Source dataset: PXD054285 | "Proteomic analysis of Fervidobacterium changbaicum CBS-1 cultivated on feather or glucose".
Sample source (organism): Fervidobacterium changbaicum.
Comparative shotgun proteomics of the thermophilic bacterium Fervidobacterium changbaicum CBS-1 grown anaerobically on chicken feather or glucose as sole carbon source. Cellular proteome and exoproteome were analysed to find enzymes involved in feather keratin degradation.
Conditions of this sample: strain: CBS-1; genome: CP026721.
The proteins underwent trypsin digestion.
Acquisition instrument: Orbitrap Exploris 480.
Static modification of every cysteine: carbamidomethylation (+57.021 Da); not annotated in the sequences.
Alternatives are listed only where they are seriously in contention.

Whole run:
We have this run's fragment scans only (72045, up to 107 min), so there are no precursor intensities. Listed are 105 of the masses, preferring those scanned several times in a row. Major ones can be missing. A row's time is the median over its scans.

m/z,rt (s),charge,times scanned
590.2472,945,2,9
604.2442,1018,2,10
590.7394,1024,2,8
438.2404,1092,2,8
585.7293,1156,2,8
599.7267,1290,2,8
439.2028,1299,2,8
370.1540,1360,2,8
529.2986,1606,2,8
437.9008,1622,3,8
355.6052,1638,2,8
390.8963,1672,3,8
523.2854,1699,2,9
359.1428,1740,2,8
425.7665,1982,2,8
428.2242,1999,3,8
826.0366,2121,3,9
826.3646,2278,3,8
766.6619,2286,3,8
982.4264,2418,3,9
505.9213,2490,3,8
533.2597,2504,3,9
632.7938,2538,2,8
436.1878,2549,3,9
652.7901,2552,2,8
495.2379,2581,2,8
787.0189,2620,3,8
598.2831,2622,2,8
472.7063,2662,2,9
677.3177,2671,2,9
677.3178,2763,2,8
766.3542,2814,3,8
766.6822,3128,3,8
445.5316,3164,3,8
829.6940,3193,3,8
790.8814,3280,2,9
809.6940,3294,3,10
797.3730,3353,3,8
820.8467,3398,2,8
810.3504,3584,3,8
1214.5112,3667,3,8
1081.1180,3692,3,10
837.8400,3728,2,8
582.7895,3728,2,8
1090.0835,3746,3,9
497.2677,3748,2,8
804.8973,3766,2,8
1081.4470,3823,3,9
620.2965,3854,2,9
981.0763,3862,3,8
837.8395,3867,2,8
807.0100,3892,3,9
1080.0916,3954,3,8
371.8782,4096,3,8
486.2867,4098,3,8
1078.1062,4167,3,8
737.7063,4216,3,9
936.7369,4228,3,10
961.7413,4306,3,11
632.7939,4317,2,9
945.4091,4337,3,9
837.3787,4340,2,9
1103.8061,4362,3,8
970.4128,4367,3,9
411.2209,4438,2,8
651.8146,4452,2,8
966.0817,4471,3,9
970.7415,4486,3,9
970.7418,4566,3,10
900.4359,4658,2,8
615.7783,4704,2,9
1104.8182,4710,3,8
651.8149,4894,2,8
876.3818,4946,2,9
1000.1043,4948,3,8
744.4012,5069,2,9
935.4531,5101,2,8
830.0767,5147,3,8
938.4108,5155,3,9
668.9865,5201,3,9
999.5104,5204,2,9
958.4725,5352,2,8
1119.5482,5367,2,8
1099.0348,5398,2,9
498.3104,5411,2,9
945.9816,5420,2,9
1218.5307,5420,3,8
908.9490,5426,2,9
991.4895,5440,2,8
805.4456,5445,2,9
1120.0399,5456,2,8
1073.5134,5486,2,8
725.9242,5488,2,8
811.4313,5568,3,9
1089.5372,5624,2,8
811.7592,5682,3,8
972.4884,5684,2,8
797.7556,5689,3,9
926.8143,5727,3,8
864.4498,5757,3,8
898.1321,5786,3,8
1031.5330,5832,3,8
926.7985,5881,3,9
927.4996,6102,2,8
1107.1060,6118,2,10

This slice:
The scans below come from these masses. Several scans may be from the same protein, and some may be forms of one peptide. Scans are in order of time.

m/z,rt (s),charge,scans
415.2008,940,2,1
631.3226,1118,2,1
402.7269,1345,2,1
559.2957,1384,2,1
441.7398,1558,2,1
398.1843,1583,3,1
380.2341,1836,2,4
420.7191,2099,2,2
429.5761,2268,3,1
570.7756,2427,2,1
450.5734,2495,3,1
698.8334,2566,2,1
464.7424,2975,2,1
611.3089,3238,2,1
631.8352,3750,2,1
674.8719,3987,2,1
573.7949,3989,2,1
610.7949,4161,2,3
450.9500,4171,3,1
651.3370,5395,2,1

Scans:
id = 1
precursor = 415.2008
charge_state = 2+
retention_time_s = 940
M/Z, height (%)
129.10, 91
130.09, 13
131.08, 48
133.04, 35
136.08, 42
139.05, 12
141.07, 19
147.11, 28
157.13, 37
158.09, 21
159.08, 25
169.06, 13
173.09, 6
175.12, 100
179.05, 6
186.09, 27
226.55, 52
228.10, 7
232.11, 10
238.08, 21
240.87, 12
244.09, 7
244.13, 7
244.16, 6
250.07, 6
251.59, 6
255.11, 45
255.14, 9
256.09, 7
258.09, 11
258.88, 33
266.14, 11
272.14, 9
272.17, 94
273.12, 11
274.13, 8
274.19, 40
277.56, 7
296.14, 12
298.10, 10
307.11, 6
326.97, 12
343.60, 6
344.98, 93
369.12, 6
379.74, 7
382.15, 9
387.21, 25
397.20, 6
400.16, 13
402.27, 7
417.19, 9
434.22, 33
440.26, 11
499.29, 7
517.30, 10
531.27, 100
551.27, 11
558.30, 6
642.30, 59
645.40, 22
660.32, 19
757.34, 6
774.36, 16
Likeliest peptide: GTHFDPR
Confidence in the match: 0.55
Next best: none
Protein: HD domain-containing protein (CBS1_06415, A0ABX5QST2), if the peptide is right
Assigned peaks: {"a2": 131.08, "b2-H2O": 141.07, "y1-NH3": 158.09, "b2": 159.08, "y1": 175.12, "y2-NH3": 255.14, "y2": 272.17, "b3": 296.14, "int(HFD)": 400.16}

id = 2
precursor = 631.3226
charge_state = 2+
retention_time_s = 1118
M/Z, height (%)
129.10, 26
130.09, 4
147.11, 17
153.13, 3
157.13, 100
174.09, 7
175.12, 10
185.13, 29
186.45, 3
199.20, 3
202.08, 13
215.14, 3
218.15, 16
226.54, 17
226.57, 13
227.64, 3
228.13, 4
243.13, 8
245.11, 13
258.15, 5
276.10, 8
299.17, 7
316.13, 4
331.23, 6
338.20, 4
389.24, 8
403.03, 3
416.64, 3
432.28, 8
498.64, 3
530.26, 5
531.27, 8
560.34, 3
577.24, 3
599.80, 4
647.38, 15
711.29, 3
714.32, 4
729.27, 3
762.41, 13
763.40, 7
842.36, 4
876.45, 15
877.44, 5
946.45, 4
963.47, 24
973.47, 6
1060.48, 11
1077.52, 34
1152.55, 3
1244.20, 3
Likeliest peptide: AINSNDSQTIAK
Confidence in the match: 0.99
Next best: none
Protein: HD domain-containing protein (CBS1_06415, A0ABX5QST2)
Assigned peaks: {"y1-H2O": 129.10, "y1-NH3": 130.09, "y1": 147.11, "a2": 157.13, "int(NS-CO)": 174.09, "b2": 185.13, "int(NS)": 202.08, "int(TI)": 215.14, "y2": 218.15, "int(IN)": 228.13, "b3": 299.17, "int(NSN)": 316.13, "y3": 331.23, "y4": 432.28, "y10-H2O++": 530.26, "y5": 560.34, "y6": 647.38, "y7": 762.41, "y8": 876.45, "y9-NH3": 946.45, "y9": 963.47, "y10-NH3": 1060.48, "y10": 1077.52}

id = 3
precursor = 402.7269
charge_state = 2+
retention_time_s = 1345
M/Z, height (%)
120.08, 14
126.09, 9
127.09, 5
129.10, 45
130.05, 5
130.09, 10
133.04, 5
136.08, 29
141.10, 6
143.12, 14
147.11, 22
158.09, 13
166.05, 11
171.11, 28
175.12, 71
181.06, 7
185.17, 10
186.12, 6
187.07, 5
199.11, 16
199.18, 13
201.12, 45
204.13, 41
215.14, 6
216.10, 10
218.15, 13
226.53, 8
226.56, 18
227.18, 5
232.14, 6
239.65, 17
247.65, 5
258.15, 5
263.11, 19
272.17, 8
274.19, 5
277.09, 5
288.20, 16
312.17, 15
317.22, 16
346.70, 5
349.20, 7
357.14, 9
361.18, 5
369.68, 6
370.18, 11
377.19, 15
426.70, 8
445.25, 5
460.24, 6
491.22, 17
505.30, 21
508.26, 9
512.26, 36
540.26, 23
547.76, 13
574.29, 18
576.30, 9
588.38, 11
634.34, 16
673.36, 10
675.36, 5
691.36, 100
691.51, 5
Likeliest peptide: LGETSLGK
Confidence in the match: 0.95
Next best: none
Protein: HD domain-containing protein (CBS1_06415, A0ABX5QST2)
Assigned peaks: {"y1-H2O": 129.10, "y1-NH3": 130.09, "a2": 143.12, "y1": 147.11, "b2": 171.11, "y2-H2O": 186.12, "y2": 204.13, "int(SLG)": 258.15, "y3": 317.22, "y5": 505.30, "y6": 634.34, "y7-H2O": 673.36, "y7": 691.36}

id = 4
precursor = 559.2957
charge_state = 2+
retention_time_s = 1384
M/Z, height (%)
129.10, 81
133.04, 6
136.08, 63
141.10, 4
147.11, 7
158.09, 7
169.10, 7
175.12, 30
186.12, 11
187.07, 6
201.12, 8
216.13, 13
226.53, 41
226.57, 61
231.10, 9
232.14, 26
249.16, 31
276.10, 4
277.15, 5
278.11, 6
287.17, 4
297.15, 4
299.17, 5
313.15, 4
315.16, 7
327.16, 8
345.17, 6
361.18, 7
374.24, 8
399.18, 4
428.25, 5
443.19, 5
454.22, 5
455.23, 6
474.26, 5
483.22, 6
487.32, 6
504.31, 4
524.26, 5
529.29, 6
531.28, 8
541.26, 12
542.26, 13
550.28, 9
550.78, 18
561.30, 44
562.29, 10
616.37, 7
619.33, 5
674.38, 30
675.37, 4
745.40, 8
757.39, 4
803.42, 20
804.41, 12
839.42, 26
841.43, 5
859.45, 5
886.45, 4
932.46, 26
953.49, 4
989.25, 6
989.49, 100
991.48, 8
Likeliest peptide: KGEEISIEGR
Confidence in the match: 0.99
Next best: none
Protein: HD domain-containing protein (CBS1_06415, A0ABX5QST2)
Assigned peaks: {"y1-NH3": 158.09, "b2-NH3": 169.10, "y1": 175.12, "b2": 186.12, "y2": 232.14, "a3": 287.17, "b3-H2O": 297.15, "b3": 315.16, "y3": 361.18, "y4": 474.26, "parent-NH3++": 550.78, "y5": 561.30, "y6": 674.38, "y7": 803.42, "b8": 886.45, "y8": 932.46, "y9": 989.49}

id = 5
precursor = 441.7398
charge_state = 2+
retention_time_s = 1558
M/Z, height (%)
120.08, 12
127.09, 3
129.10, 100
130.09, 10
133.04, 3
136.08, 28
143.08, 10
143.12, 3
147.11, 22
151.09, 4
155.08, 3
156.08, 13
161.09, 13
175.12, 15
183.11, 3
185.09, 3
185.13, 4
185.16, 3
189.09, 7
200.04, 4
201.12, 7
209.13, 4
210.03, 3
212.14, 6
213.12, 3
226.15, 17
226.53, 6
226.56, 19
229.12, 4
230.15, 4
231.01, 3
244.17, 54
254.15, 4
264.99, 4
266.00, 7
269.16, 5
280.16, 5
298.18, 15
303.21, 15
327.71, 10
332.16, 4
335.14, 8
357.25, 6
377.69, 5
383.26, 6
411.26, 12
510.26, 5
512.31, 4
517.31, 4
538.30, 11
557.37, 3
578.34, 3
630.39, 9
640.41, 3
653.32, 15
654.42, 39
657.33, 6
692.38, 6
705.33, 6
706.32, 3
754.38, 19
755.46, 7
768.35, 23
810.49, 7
Likeliest peptide: KPFSFEK
Confidence in the match: 0.50
Next best: none
Protein: HD domain-containing protein (CBS1_06415, A0ABX5QST2), if the peptide is right
Assigned peaks: {"imm. F": 120.08, "y1-H2O": 129.10, "y1-NH3": 130.09, "y1": 147.11, "b2-NH3": 209.13, "b2": 226.15, "y6++": 377.69, "y4": 510.26, "y5": 657.33, "y6": 754.38}

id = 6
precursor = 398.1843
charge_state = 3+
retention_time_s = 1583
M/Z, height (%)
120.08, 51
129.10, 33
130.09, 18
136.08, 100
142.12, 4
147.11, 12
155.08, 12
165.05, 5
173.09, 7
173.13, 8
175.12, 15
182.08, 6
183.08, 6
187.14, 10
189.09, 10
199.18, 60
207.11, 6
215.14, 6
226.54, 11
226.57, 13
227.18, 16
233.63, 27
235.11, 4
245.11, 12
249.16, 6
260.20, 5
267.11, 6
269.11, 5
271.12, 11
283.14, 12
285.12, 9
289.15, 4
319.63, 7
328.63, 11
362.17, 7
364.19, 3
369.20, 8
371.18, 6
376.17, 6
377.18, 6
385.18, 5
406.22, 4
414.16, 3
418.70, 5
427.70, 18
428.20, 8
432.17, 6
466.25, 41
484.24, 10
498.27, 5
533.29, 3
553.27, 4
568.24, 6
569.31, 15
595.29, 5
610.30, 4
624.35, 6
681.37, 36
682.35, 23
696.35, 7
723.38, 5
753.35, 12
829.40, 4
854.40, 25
Likeliest peptide: EAYFSEPGHR
Confidence in the match: 0.98
Next best: none
Protein: HD domain-containing protein (CBS1_06415, A0ABX5QST2)
Assigned peaks: {"imm. F": 120.08, "imm. Y": 136.08, "a2": 173.09, "y1": 175.12, "b2-H2O": 183.08, "y4++": 233.63, "y5-H2O++": 289.15, "y3": 369.20, "y4": 466.25, "y5": 595.29, "y7": 829.40}

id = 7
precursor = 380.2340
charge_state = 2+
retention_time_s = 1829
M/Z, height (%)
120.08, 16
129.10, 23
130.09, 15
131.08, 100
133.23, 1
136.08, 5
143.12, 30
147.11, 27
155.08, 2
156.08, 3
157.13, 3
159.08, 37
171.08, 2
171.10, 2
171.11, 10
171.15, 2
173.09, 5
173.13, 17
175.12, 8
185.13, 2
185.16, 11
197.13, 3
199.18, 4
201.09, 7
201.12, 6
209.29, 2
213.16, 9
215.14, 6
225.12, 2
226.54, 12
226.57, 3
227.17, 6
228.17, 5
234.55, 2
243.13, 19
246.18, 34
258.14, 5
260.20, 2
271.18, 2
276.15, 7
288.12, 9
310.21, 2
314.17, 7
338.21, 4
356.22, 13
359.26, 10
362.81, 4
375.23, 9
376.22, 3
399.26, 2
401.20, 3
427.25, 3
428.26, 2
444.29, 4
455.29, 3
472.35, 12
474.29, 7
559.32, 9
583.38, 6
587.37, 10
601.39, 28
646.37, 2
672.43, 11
Likeliest peptide: SAELIVK
Confidence in the match: 0.99
Next best: none
Protein: HD domain-containing protein (CBS1_06415, A0ABX5QST2)
Assigned peaks: {"y1-H2O": 129.10, "y1-NH3": 130.09, "a2": 131.08, "y1": 147.11, "b2": 159.08, "int(AE-CO)": 173.09, "int(IV-CO)": 185.16, "int(LI-CO)": 199.18, "int(AE)": 201.09, "int(IV)": 213.16, "int(EL-CO)": 215.14, "int(EL-H2O)": 225.12, "int(LI)": 227.17, "y2-H2O": 228.17, "int(EL)": 243.13, "y2": 246.18, "b3": 288.12, "int(AEL)": 314.17, "int(ELI-H2O)": 338.21, "int(ELI)": 356.22, "y3": 359.26, "b4": 401.20, "int(AELI)": 427.25, "int(ELIV)": 455.29, "y4": 472.35, "y5-H2O": 583.38, "y5": 601.39, "y6": 672.43}

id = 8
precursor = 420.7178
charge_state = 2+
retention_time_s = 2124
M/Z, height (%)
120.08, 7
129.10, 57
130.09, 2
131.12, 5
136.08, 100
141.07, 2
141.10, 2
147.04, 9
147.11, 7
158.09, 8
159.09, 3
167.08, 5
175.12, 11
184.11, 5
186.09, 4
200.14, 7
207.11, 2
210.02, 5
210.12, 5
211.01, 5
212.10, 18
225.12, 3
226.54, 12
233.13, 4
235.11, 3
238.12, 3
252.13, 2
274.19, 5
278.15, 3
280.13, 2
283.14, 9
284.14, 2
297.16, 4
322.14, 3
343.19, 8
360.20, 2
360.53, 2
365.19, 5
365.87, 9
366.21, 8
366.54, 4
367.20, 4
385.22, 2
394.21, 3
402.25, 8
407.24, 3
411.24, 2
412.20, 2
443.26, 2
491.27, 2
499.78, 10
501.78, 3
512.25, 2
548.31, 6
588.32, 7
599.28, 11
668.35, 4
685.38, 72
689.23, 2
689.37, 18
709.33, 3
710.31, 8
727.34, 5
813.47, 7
Likeliest peptide: IQSFSMK
Confidence in the match: 0.90
Next best: none
Protein: HD domain-containing protein (CBS1_06415, A0ABX5QST2)
Assigned peaks: {"imm. F": 120.08, "y1-H2O": 129.10, "y1-NH3": 130.09, "y1": 147.11, "b2-NH3": 225.12, "y2": 278.15, "y3": 365.19, "y4": 512.25, "y5": 599.28, "y6-H2O": 709.33, "y6-NH3": 710.31, "y6": 727.34}

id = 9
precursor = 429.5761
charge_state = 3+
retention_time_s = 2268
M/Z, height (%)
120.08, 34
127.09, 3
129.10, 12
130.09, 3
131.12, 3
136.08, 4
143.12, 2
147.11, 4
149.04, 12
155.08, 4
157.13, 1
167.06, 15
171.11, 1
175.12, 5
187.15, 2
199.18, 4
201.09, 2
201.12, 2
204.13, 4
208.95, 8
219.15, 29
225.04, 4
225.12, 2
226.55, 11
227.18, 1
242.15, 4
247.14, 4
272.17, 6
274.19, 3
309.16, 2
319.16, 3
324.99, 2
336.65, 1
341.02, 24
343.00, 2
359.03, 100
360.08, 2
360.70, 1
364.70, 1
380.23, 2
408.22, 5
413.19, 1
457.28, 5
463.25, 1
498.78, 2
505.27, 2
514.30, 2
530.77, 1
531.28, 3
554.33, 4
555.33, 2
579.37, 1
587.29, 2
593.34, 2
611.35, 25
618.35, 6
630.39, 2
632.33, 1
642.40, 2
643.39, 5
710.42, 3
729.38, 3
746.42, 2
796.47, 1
Likeliest peptide: ILAEAM(+15.99)KLEPR
Confidence in the match: 0.45
Next best: none
Protein: HD domain-containing protein (CBS1_06415, A0ABX5QST2), if the peptide is right
Assigned peaks: {"y1": 175.12, "a2": 199.18, "b2": 227.18, "y2": 272.17, "y9-CH4SO++": 498.78, "y4": 514.30, "y9++": 530.77, "y5": 642.40, "y7-CH4SO": 796.47}

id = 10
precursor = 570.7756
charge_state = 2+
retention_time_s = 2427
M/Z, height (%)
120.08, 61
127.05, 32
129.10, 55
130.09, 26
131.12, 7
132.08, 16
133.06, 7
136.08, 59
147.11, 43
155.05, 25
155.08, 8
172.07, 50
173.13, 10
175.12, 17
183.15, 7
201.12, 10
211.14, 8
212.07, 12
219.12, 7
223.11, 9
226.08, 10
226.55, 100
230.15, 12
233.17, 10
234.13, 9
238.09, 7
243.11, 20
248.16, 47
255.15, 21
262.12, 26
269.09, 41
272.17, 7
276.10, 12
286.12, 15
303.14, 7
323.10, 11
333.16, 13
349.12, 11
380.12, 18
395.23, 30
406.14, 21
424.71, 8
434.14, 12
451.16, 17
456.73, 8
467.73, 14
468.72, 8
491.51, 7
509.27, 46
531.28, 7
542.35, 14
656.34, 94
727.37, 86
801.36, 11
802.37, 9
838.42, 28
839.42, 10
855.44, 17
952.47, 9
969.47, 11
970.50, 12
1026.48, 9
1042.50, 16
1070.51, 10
Likeliest peptide: GNNQAFNFTK
Confidence in the match: 0.99
Next best: none
Protein: ATP-dependent zinc metalloprotease FtsH (ftsH, A0ABX5QPS6)
Assigned peaks: {"imm. F": 120.08, "y1-H2O": 129.10, "y1-NH3": 130.09, "y1": 147.11, "b2-NH3": 155.05, "b2": 172.07, "y2-H2O": 230.15, "int(FN-CO)": 234.13, "int(NQ)": 243.11, "y2": 248.16, "int(FN)": 262.12, "b3-NH3": 269.09, "b3": 286.12, "y3": 395.23, "y4": 509.27, "y5": 656.34, "y6": 727.37, "y7-NH3": 838.42, "y7": 855.44, "y8": 969.47}

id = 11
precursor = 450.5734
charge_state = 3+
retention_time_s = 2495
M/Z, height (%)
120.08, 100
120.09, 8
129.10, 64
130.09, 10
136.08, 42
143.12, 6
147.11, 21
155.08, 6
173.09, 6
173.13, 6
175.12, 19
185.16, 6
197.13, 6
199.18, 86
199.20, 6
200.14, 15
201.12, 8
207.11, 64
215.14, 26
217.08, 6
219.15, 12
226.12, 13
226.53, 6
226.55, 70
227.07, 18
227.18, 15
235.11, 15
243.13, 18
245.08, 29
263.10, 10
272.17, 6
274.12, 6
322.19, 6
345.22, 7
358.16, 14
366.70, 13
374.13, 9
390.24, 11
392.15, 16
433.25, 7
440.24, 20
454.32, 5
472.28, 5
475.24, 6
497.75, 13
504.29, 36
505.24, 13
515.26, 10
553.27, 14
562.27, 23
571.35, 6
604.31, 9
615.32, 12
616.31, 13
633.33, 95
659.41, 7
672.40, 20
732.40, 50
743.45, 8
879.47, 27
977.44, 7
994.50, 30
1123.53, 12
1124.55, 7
Likeliest peptide: IIEDFVENSRK
Confidence in the match: 0.99
Next best: none
Protein: HD domain-containing protein (CBS1_06415, A0ABX5QST2)
Assigned peaks: {"imm. F": 120.08, "y1-H2O": 129.10, "y1-NH3": 130.09, "y1": 147.11, "a2": 199.18, "int(IE-CO)": 215.14, "int(ED-CO)": 217.08, "int(ED-H2O)": 227.07, "b2": 227.18, "int(DF-CO)": 235.11, "int(IE)": 243.13, "int(ED)": 245.08, "int(DF)": 263.10, "int(IED)": 358.16, "y6++": 366.70, "int(EDF-H2O)": 374.13, "y3": 390.24, "int(EDF)": 392.15, "y7++": 440.24, "y8++": 497.75, "y4": 504.29, "y9-H2O++": 553.27, "y9++": 562.27, "y5-H2O": 615.32, "y5-NH3": 616.31, "y5": 633.33, "y6": 732.40, "y7": 879.47, "y8": 994.50, "y9": 1123.53}

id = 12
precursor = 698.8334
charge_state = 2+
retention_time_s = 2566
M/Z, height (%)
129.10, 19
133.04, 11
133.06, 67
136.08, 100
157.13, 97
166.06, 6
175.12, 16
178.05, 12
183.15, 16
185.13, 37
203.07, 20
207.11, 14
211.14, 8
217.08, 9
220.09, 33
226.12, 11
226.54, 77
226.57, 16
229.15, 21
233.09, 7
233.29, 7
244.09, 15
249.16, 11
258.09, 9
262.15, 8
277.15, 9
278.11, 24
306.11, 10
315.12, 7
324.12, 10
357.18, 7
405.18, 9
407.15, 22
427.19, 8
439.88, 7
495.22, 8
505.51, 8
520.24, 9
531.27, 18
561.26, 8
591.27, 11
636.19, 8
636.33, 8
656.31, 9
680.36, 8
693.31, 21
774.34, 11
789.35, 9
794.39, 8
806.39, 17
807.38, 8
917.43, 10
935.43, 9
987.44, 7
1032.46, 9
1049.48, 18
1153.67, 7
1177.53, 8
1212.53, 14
Likeliest peptide: AIYNELKDTESN
Confidence in the match: 0.99
Next best: none
Protein: HD domain-containing protein (CBS1_06415, A0ABX5QST2)
Assigned peaks: {"y1": 133.06, "imm. Y": 136.08, "a2": 157.13, "b2": 185.13, "y2-NH3": 203.07, "int(DT)": 217.08, "y2": 220.09, "int(NE)": 244.09, "int(IY-CO)": 249.16, "int(IY)": 277.15, "int(YN)": 278.11, "int(NEL)": 357.18, "int(IYNE)": 520.24, "b5": 591.27, "y6": 693.31, "y7-NH3": 789.35, "y7": 806.39, "y8-H2O": 917.43, "y8": 935.43, "y9-NH3": 1032.46, "y9": 1049.48, "y10": 1212.53}

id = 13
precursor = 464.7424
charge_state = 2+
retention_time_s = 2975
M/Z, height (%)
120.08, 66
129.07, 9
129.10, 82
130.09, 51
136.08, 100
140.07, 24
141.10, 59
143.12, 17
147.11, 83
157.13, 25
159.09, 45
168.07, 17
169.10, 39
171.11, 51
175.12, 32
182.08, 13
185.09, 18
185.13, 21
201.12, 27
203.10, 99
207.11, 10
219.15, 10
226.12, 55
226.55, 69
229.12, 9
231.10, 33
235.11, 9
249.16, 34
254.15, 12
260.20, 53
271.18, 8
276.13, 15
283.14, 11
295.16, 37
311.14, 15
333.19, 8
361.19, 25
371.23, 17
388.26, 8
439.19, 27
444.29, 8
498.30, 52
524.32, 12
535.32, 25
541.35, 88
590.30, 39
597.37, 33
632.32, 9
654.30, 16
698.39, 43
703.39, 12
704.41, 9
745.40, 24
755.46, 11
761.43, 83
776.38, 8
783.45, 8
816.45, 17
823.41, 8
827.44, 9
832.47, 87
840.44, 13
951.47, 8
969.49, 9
Likeliest peptide: TEYFQIK
Confidence in the match: 0.99
Next best: none
Protein: HD domain-containing protein (CBS1_06415, A0ABX5QST2)
Assigned peaks: {"imm. F": 120.08, "y1-H2O": 129.10, "y1-NH3": 130.09, "imm. Y": 136.08, "y1": 147.11, "a2": 203.10, "b2": 231.10, "y2": 260.20, "y3-NH3": 371.23, "y3": 388.26, "int(YFQ)": 439.19, "y4": 535.32, "y5": 698.39, "y6": 827.44}

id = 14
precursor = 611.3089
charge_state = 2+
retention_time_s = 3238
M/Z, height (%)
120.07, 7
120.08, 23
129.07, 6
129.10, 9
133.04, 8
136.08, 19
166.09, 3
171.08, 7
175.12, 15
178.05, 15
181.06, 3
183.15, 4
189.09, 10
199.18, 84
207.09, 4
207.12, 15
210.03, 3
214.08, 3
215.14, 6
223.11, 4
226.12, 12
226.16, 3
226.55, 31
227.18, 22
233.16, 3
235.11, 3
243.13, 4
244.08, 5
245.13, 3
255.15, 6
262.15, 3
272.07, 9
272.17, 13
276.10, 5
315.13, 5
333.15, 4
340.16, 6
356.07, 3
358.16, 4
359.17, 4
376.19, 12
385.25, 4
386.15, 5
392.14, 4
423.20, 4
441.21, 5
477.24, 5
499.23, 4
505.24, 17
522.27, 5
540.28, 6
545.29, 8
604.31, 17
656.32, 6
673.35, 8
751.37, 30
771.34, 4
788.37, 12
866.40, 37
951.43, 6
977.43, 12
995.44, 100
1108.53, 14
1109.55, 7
Relative to scan 11, the neutral mass is about 128.10 Da lighter. Recurring here: that scan's b2. Moved by the same mass: scan 11's y3 to 262.15 (y2 here), y4 to 376.19 (y3 here), y5 to 505.24 (y4 here), y6 to 604.31 (y5 here), y7 to 751.37 (y6 here).
Likeliest peptide: IIEDFVENSR
Confidence in the match: 0.99
Next best: none
Protein: HD domain-containing protein (CBS1_06415, A0ABX5QST2)
Assigned peaks: {"imm. F": 120.08, "y1": 175.12, "a2": 199.18, "int(IE-CO)": 215.14, "b2": 227.18, "int(IE)": 243.13, "y2-NH3": 245.13, "y2": 262.15, "int(IED)": 358.16, "y3-NH3": 359.17, "y3": 376.19, "int(EDF)": 392.14, "y4": 505.24, "y5": 604.31, "y6": 751.37, "y7": 866.40, "y8-H2O": 977.43, "y8": 995.44, "y9": 1108.53}

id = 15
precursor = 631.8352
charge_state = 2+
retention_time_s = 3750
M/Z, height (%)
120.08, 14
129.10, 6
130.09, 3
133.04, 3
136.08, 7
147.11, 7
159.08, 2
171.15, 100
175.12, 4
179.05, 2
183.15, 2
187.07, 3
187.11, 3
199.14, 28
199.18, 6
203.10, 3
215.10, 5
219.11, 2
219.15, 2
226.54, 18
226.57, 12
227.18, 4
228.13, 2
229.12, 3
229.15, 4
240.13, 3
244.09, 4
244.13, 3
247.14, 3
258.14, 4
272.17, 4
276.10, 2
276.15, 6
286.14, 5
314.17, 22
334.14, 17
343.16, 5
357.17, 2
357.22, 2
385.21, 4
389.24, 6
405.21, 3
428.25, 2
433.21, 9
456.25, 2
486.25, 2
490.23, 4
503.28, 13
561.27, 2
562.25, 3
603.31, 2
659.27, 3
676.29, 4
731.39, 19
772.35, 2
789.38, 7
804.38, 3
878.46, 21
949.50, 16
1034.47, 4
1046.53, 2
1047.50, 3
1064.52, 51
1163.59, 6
Likeliest peptide: VVDAFVENIEK
Confidence in the match: 0.99
Next best: none
Protein: HD domain-containing protein (CBS1_06415, A0ABX5QST2)
Assigned peaks: {"imm. F": 120.08, "y1-H2O": 129.10, "y1-NH3": 130.09, "y1": 147.11, "int(DA-CO)": 159.08, "a2": 171.15, "int(DA)": 187.07, "int(VD-CO)": 187.11, "b2": 199.14, "int(VD)": 215.10, "int(AF)": 219.11, "int(FV-CO)": 219.15, "int(NI)": 228.13, "int(VE)": 229.12, "int(EN)": 244.09, "int(FV)": 247.14, "y2-H2O": 258.14, "y2": 276.15, "int(VDA)": 286.14, "b3": 314.17, "int(DAF)": 334.14, "int(VEN)": 343.16, "b4": 385.21, "y3": 389.24, "int(VDAF)": 433.21, "y4-NH3": 486.25, "int(FVEN)": 490.23, "y4": 503.28, "y6": 731.39, "y7": 878.46, "y8": 949.50, "y9-NH3": 1047.50, "y9": 1064.52, "y10": 1163.59}

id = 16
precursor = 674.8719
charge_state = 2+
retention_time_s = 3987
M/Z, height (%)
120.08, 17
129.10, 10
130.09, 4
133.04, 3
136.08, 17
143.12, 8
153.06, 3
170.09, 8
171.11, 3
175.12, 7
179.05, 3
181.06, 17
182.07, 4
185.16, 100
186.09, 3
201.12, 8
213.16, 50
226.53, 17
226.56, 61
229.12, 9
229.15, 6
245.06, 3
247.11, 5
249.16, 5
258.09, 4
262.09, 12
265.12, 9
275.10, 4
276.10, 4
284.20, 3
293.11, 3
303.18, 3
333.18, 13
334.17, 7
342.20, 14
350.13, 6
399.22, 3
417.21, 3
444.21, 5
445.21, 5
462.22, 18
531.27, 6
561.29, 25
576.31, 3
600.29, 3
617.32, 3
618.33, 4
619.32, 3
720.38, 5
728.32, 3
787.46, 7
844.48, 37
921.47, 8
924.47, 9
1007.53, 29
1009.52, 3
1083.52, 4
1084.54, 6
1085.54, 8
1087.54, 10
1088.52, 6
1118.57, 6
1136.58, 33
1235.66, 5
Likeliest peptide: LVEYGIIVEGEK
Confidence in the match: 0.99
Next best: none
Protein: ATP-dependent zinc metalloprotease FtsH (ftsH, A0ABX5QPS6)
Assigned peaks: {"y1-H2O": 129.10, "y1-NH3": 130.09, "imm. Y": 136.08, "int(GI-CO)": 143.12, "int(GI)": 171.11, "a2": 185.16, "int(VE-CO)": 201.12, "b2": 213.16, "int(VE)": 229.12, "int(EY-CO)": 265.12, "int(EY-H2O)": 275.10, "int(GII)": 284.20, "int(EY)": 293.11, "y3": 333.18, "int(YGI)": 334.17, "b3": 342.20, "int(EYG)": 350.13, "int(IVEG)": 399.22, "y4-H2O": 444.21, "y4": 462.22, "y5": 561.29, "y11++": 618.33, "y7": 787.46, "y8": 844.48, "y9": 1007.53, "y10-H2O": 1118.57, "y10": 1136.58, "y11": 1235.66}

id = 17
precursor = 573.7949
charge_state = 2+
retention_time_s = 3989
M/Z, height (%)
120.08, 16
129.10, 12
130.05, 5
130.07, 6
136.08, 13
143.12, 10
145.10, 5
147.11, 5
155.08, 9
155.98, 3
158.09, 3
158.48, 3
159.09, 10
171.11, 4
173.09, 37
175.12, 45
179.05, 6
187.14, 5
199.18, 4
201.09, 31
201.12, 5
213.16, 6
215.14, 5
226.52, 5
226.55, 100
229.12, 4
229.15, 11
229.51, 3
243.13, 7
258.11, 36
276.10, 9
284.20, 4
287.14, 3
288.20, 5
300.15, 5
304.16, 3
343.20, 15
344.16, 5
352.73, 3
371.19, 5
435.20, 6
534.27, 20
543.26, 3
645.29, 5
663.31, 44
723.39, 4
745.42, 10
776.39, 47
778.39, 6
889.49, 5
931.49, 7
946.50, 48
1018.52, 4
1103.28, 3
Likeliest peptide: AEGLIEVMER
Confidence in the match: 0.99
Next best: none
Protein: HD domain-containing protein (CBS1_06415, A0ABX5QST2)
Assigned peaks: {"int(GL-CO)": 143.12, "y1-NH3": 158.09, "int(GL)": 171.11, "a2": 173.09, "y1": 175.12, "b2": 201.09, "int(EV-CO)": 201.12, "int(IE-CO)": 215.14, "int(EV)": 229.12, "int(IE)": 243.13, "b3": 258.11, "int(GLI)": 284.20, "y2-NH3": 287.14, "int(EGL)": 300.15, "y2": 304.16, "a4": 343.20, "b4": 371.19, "y3": 435.20, "y4": 534.27, "y5-H2O": 645.29, "y5": 663.31, "y6": 776.39, "y7": 889.49, "y8": 946.50}

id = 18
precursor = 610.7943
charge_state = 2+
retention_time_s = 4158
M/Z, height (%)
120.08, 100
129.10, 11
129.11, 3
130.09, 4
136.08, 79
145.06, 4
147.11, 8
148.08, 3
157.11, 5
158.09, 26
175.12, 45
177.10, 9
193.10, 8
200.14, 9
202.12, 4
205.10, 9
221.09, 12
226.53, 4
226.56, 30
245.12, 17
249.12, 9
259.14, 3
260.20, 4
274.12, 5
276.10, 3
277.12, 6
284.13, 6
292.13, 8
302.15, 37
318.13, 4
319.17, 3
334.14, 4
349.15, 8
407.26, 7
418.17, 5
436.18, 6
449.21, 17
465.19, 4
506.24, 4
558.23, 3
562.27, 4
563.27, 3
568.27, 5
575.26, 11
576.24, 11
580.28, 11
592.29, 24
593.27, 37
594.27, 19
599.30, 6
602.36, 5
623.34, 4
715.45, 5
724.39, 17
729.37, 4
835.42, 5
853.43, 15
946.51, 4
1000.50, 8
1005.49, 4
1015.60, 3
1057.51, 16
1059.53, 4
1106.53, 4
Likeliest peptide: YGFETSEFIK
Confidence in the match: 0.99
Next best: none
Protein: HD domain-containing protein (CBS1_06415, A0ABX5QST2)
Assigned peaks: {"imm. F": 120.08, "y1-H2O": 129.10, "y1-NH3": 130.09, "imm. Y": 136.08, "y1": 147.11, "a2": 193.10, "b2": 221.09, "y2": 260.20, "int(ETS)": 318.13, "int(GFE)": 334.14, "y3": 407.26, "int(FETS)": 465.19, "y5": 623.34, "y6": 724.39, "y7-H2O": 835.42, "y7": 853.43, "y8": 1000.50, "y9": 1057.51}

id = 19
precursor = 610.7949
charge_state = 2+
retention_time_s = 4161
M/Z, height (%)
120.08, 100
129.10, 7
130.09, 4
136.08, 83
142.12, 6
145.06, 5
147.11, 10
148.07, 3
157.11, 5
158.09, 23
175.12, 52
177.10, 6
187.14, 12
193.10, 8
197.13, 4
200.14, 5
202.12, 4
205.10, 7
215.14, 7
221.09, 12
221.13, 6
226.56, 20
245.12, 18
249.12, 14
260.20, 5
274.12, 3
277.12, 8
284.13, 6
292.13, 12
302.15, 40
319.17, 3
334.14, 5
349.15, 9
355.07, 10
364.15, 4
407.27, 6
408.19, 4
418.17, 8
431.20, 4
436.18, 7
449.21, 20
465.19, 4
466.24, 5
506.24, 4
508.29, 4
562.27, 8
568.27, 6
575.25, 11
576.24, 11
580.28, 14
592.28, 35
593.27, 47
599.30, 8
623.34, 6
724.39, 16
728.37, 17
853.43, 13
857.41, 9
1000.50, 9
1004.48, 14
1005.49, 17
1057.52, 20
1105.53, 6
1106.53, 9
Same precursor as scan 18 and at about the same time. The peaks in common include scan 18's y1, y2, y3, y5, y6, y7, y8 and y9.
Likeliest peptide: YGFETSEFIK
Confidence in the match: 0.99
Next best: none
Protein: HD domain-containing protein (CBS1_06415, A0ABX5QST2)
Assigned peaks: {"imm. F": 120.08, "y1-H2O": 129.10, "y1-NH3": 130.09, "imm. Y": 136.08, "y1": 147.11, "a2": 193.10, "b2": 221.09, "y2": 260.20, "int(GFE)": 334.14, "int(SEF)": 364.15, "y3": 407.27, "int(FETS)": 465.19, "y5": 623.34, "y6": 724.39, "y7": 853.43, "y8": 1000.50, "y9": 1057.52}
Probably mixed in: ITFEGYGYIR, charge 2, m/z 609.81; its peaks: y1 175.12, b2 215.14, y4 508.29, y6 728.37, y7 857.41, y8 1004.48, y9 1105.53

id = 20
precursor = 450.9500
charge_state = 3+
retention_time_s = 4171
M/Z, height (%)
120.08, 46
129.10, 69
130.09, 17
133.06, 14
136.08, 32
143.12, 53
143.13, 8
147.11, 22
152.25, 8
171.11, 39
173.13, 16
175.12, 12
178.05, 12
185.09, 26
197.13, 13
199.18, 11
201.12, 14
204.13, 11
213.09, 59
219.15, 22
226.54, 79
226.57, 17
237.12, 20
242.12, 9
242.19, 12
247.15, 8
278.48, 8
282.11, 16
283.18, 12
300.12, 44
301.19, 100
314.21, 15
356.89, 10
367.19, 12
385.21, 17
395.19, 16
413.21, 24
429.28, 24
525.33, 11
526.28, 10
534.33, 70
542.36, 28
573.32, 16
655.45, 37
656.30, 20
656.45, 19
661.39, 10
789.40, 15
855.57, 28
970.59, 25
Likeliest peptide: IGIPDSILLKPGK
Confidence in the match: 0.99
Next best: none
Protein: HD domain-containing protein (CBS1_06415, A0ABX5QST2)
Assigned peaks: {"y1-H2O": 129.10, "y1-NH3": 130.09, "a2": 143.12, "y1": 147.11, "b2": 171.11, "y2": 204.13, "int(PDS-H2O)": 282.11, "y3-H2O": 283.18, "int(PDS)": 300.12, "y3": 301.19, "int(SIL)": 314.21, "int(IPDS)": 413.21, "y4": 429.28, "y5-NH3": 525.33, "y10++": 534.33, "y5": 542.36, "y6": 655.45, "y8": 855.57, "y9": 970.59}

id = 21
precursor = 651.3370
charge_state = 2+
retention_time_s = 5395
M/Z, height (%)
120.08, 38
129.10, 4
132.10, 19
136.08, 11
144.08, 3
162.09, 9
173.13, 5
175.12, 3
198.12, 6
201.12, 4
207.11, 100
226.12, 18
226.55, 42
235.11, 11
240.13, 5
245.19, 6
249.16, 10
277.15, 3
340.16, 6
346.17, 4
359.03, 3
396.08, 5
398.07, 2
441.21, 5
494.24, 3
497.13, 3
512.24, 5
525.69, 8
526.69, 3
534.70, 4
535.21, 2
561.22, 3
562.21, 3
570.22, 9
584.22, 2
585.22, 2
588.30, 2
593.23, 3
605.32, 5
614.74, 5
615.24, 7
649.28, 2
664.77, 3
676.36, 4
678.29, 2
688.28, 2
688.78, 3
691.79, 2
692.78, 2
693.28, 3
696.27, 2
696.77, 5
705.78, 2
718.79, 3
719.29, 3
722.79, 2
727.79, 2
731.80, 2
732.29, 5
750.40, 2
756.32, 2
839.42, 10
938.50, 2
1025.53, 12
Likeliest peptide: LYSVYAPWFR
Confidence in the match: 0.99
Next best: none
Protein: ATP-dependent zinc metalloprotease FtsH (ftsH, A0ABX5QPS6)
Assigned peaks: {"imm. F": 120.08, "imm. Y": 136.08, "y1": 175.12, "a2": 249.16, "b2": 277.15, "b3-H2O": 346.17, "y4-NH3": 588.30, "y4": 605.32, "y5": 676.36, "y6": 839.42, "y7": 938.50, "y8": 1025.53}

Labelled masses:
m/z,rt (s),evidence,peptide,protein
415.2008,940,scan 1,GTHFDPR (uncertain),"HD domain-containing protein (A0ABX5QST2), if the peptide is right"
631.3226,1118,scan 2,AINSNDSQTIAK,HD domain-containing protein (A0ABX5QST2)
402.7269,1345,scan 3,LGETSLGK,HD domain-containing protein (A0ABX5QST2)
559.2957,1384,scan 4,KGEEISIEGR,HD domain-containing protein (A0ABX5QST2)
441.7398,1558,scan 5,KPFSFEK (uncertain),"HD domain-containing protein (A0ABX5QST2), if the peptide is right"
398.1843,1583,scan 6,EAYFSEPGHR,HD domain-containing protein (A0ABX5QST2)
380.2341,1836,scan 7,SAELIVK,HD domain-containing protein (A0ABX5QST2)
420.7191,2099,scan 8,IQSFSMK,HD domain-containing protein (A0ABX5QST2)
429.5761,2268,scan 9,ILAEAM(+15.99)KLEPR (only a guess),"HD domain-containing protein (A0ABX5QST2), if the peptide is right"
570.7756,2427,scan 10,GNNQAFNFTK,ftsH
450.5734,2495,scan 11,IIEDFVENSRK,HD domain-containing protein (A0ABX5QST2)
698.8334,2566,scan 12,AIYNELKDTESN,HD domain-containing protein (A0ABX5QST2)
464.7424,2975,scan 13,TEYFQIK,HD domain-containing protein (A0ABX5QST2)
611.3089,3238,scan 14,IIEDFVENSR,HD domain-containing protein (A0ABX5QST2)
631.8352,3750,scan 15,VVDAFVENIEK,HD domain-containing protein (A0ABX5QST2)
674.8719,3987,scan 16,LVEYGIIVEGEK,ftsH
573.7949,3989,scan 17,AEGLIEVMER,HD domain-containing protein (A0ABX5QST2)
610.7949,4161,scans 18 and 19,YGFETSEFIK,HD domain-containing protein (A0ABX5QST2)
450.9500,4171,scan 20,IGIPDSILLKPGK,HD domain-containing protein (A0ABX5QST2)
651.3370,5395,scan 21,LYSVYAPWFR,ftsH

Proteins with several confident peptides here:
- Scans 2, 3, 4, 6, 7, 8, 11, 12, 13, 14, 15, 17, 18, 19 and 20: 14 peptides of HD domain-containing protein (CBS1_06415, A0ABX5QST2). These scans cover residues 45-51, 67-98, 147-153, 244-253, 264-271, 292-298, 416-428, 447-457, 488-497, 539-549 and 552-563 of its 575 residues. Scans 1, 5 and 9 may belong here too.
- Scans 10, 16 and 21: 3 peptides of ATP-dependent zinc metalloprotease FtsH (ftsH, A0ABX5QPS6). These scans cover residues 72-81, 90-101 and 135-144 of its 616 residues.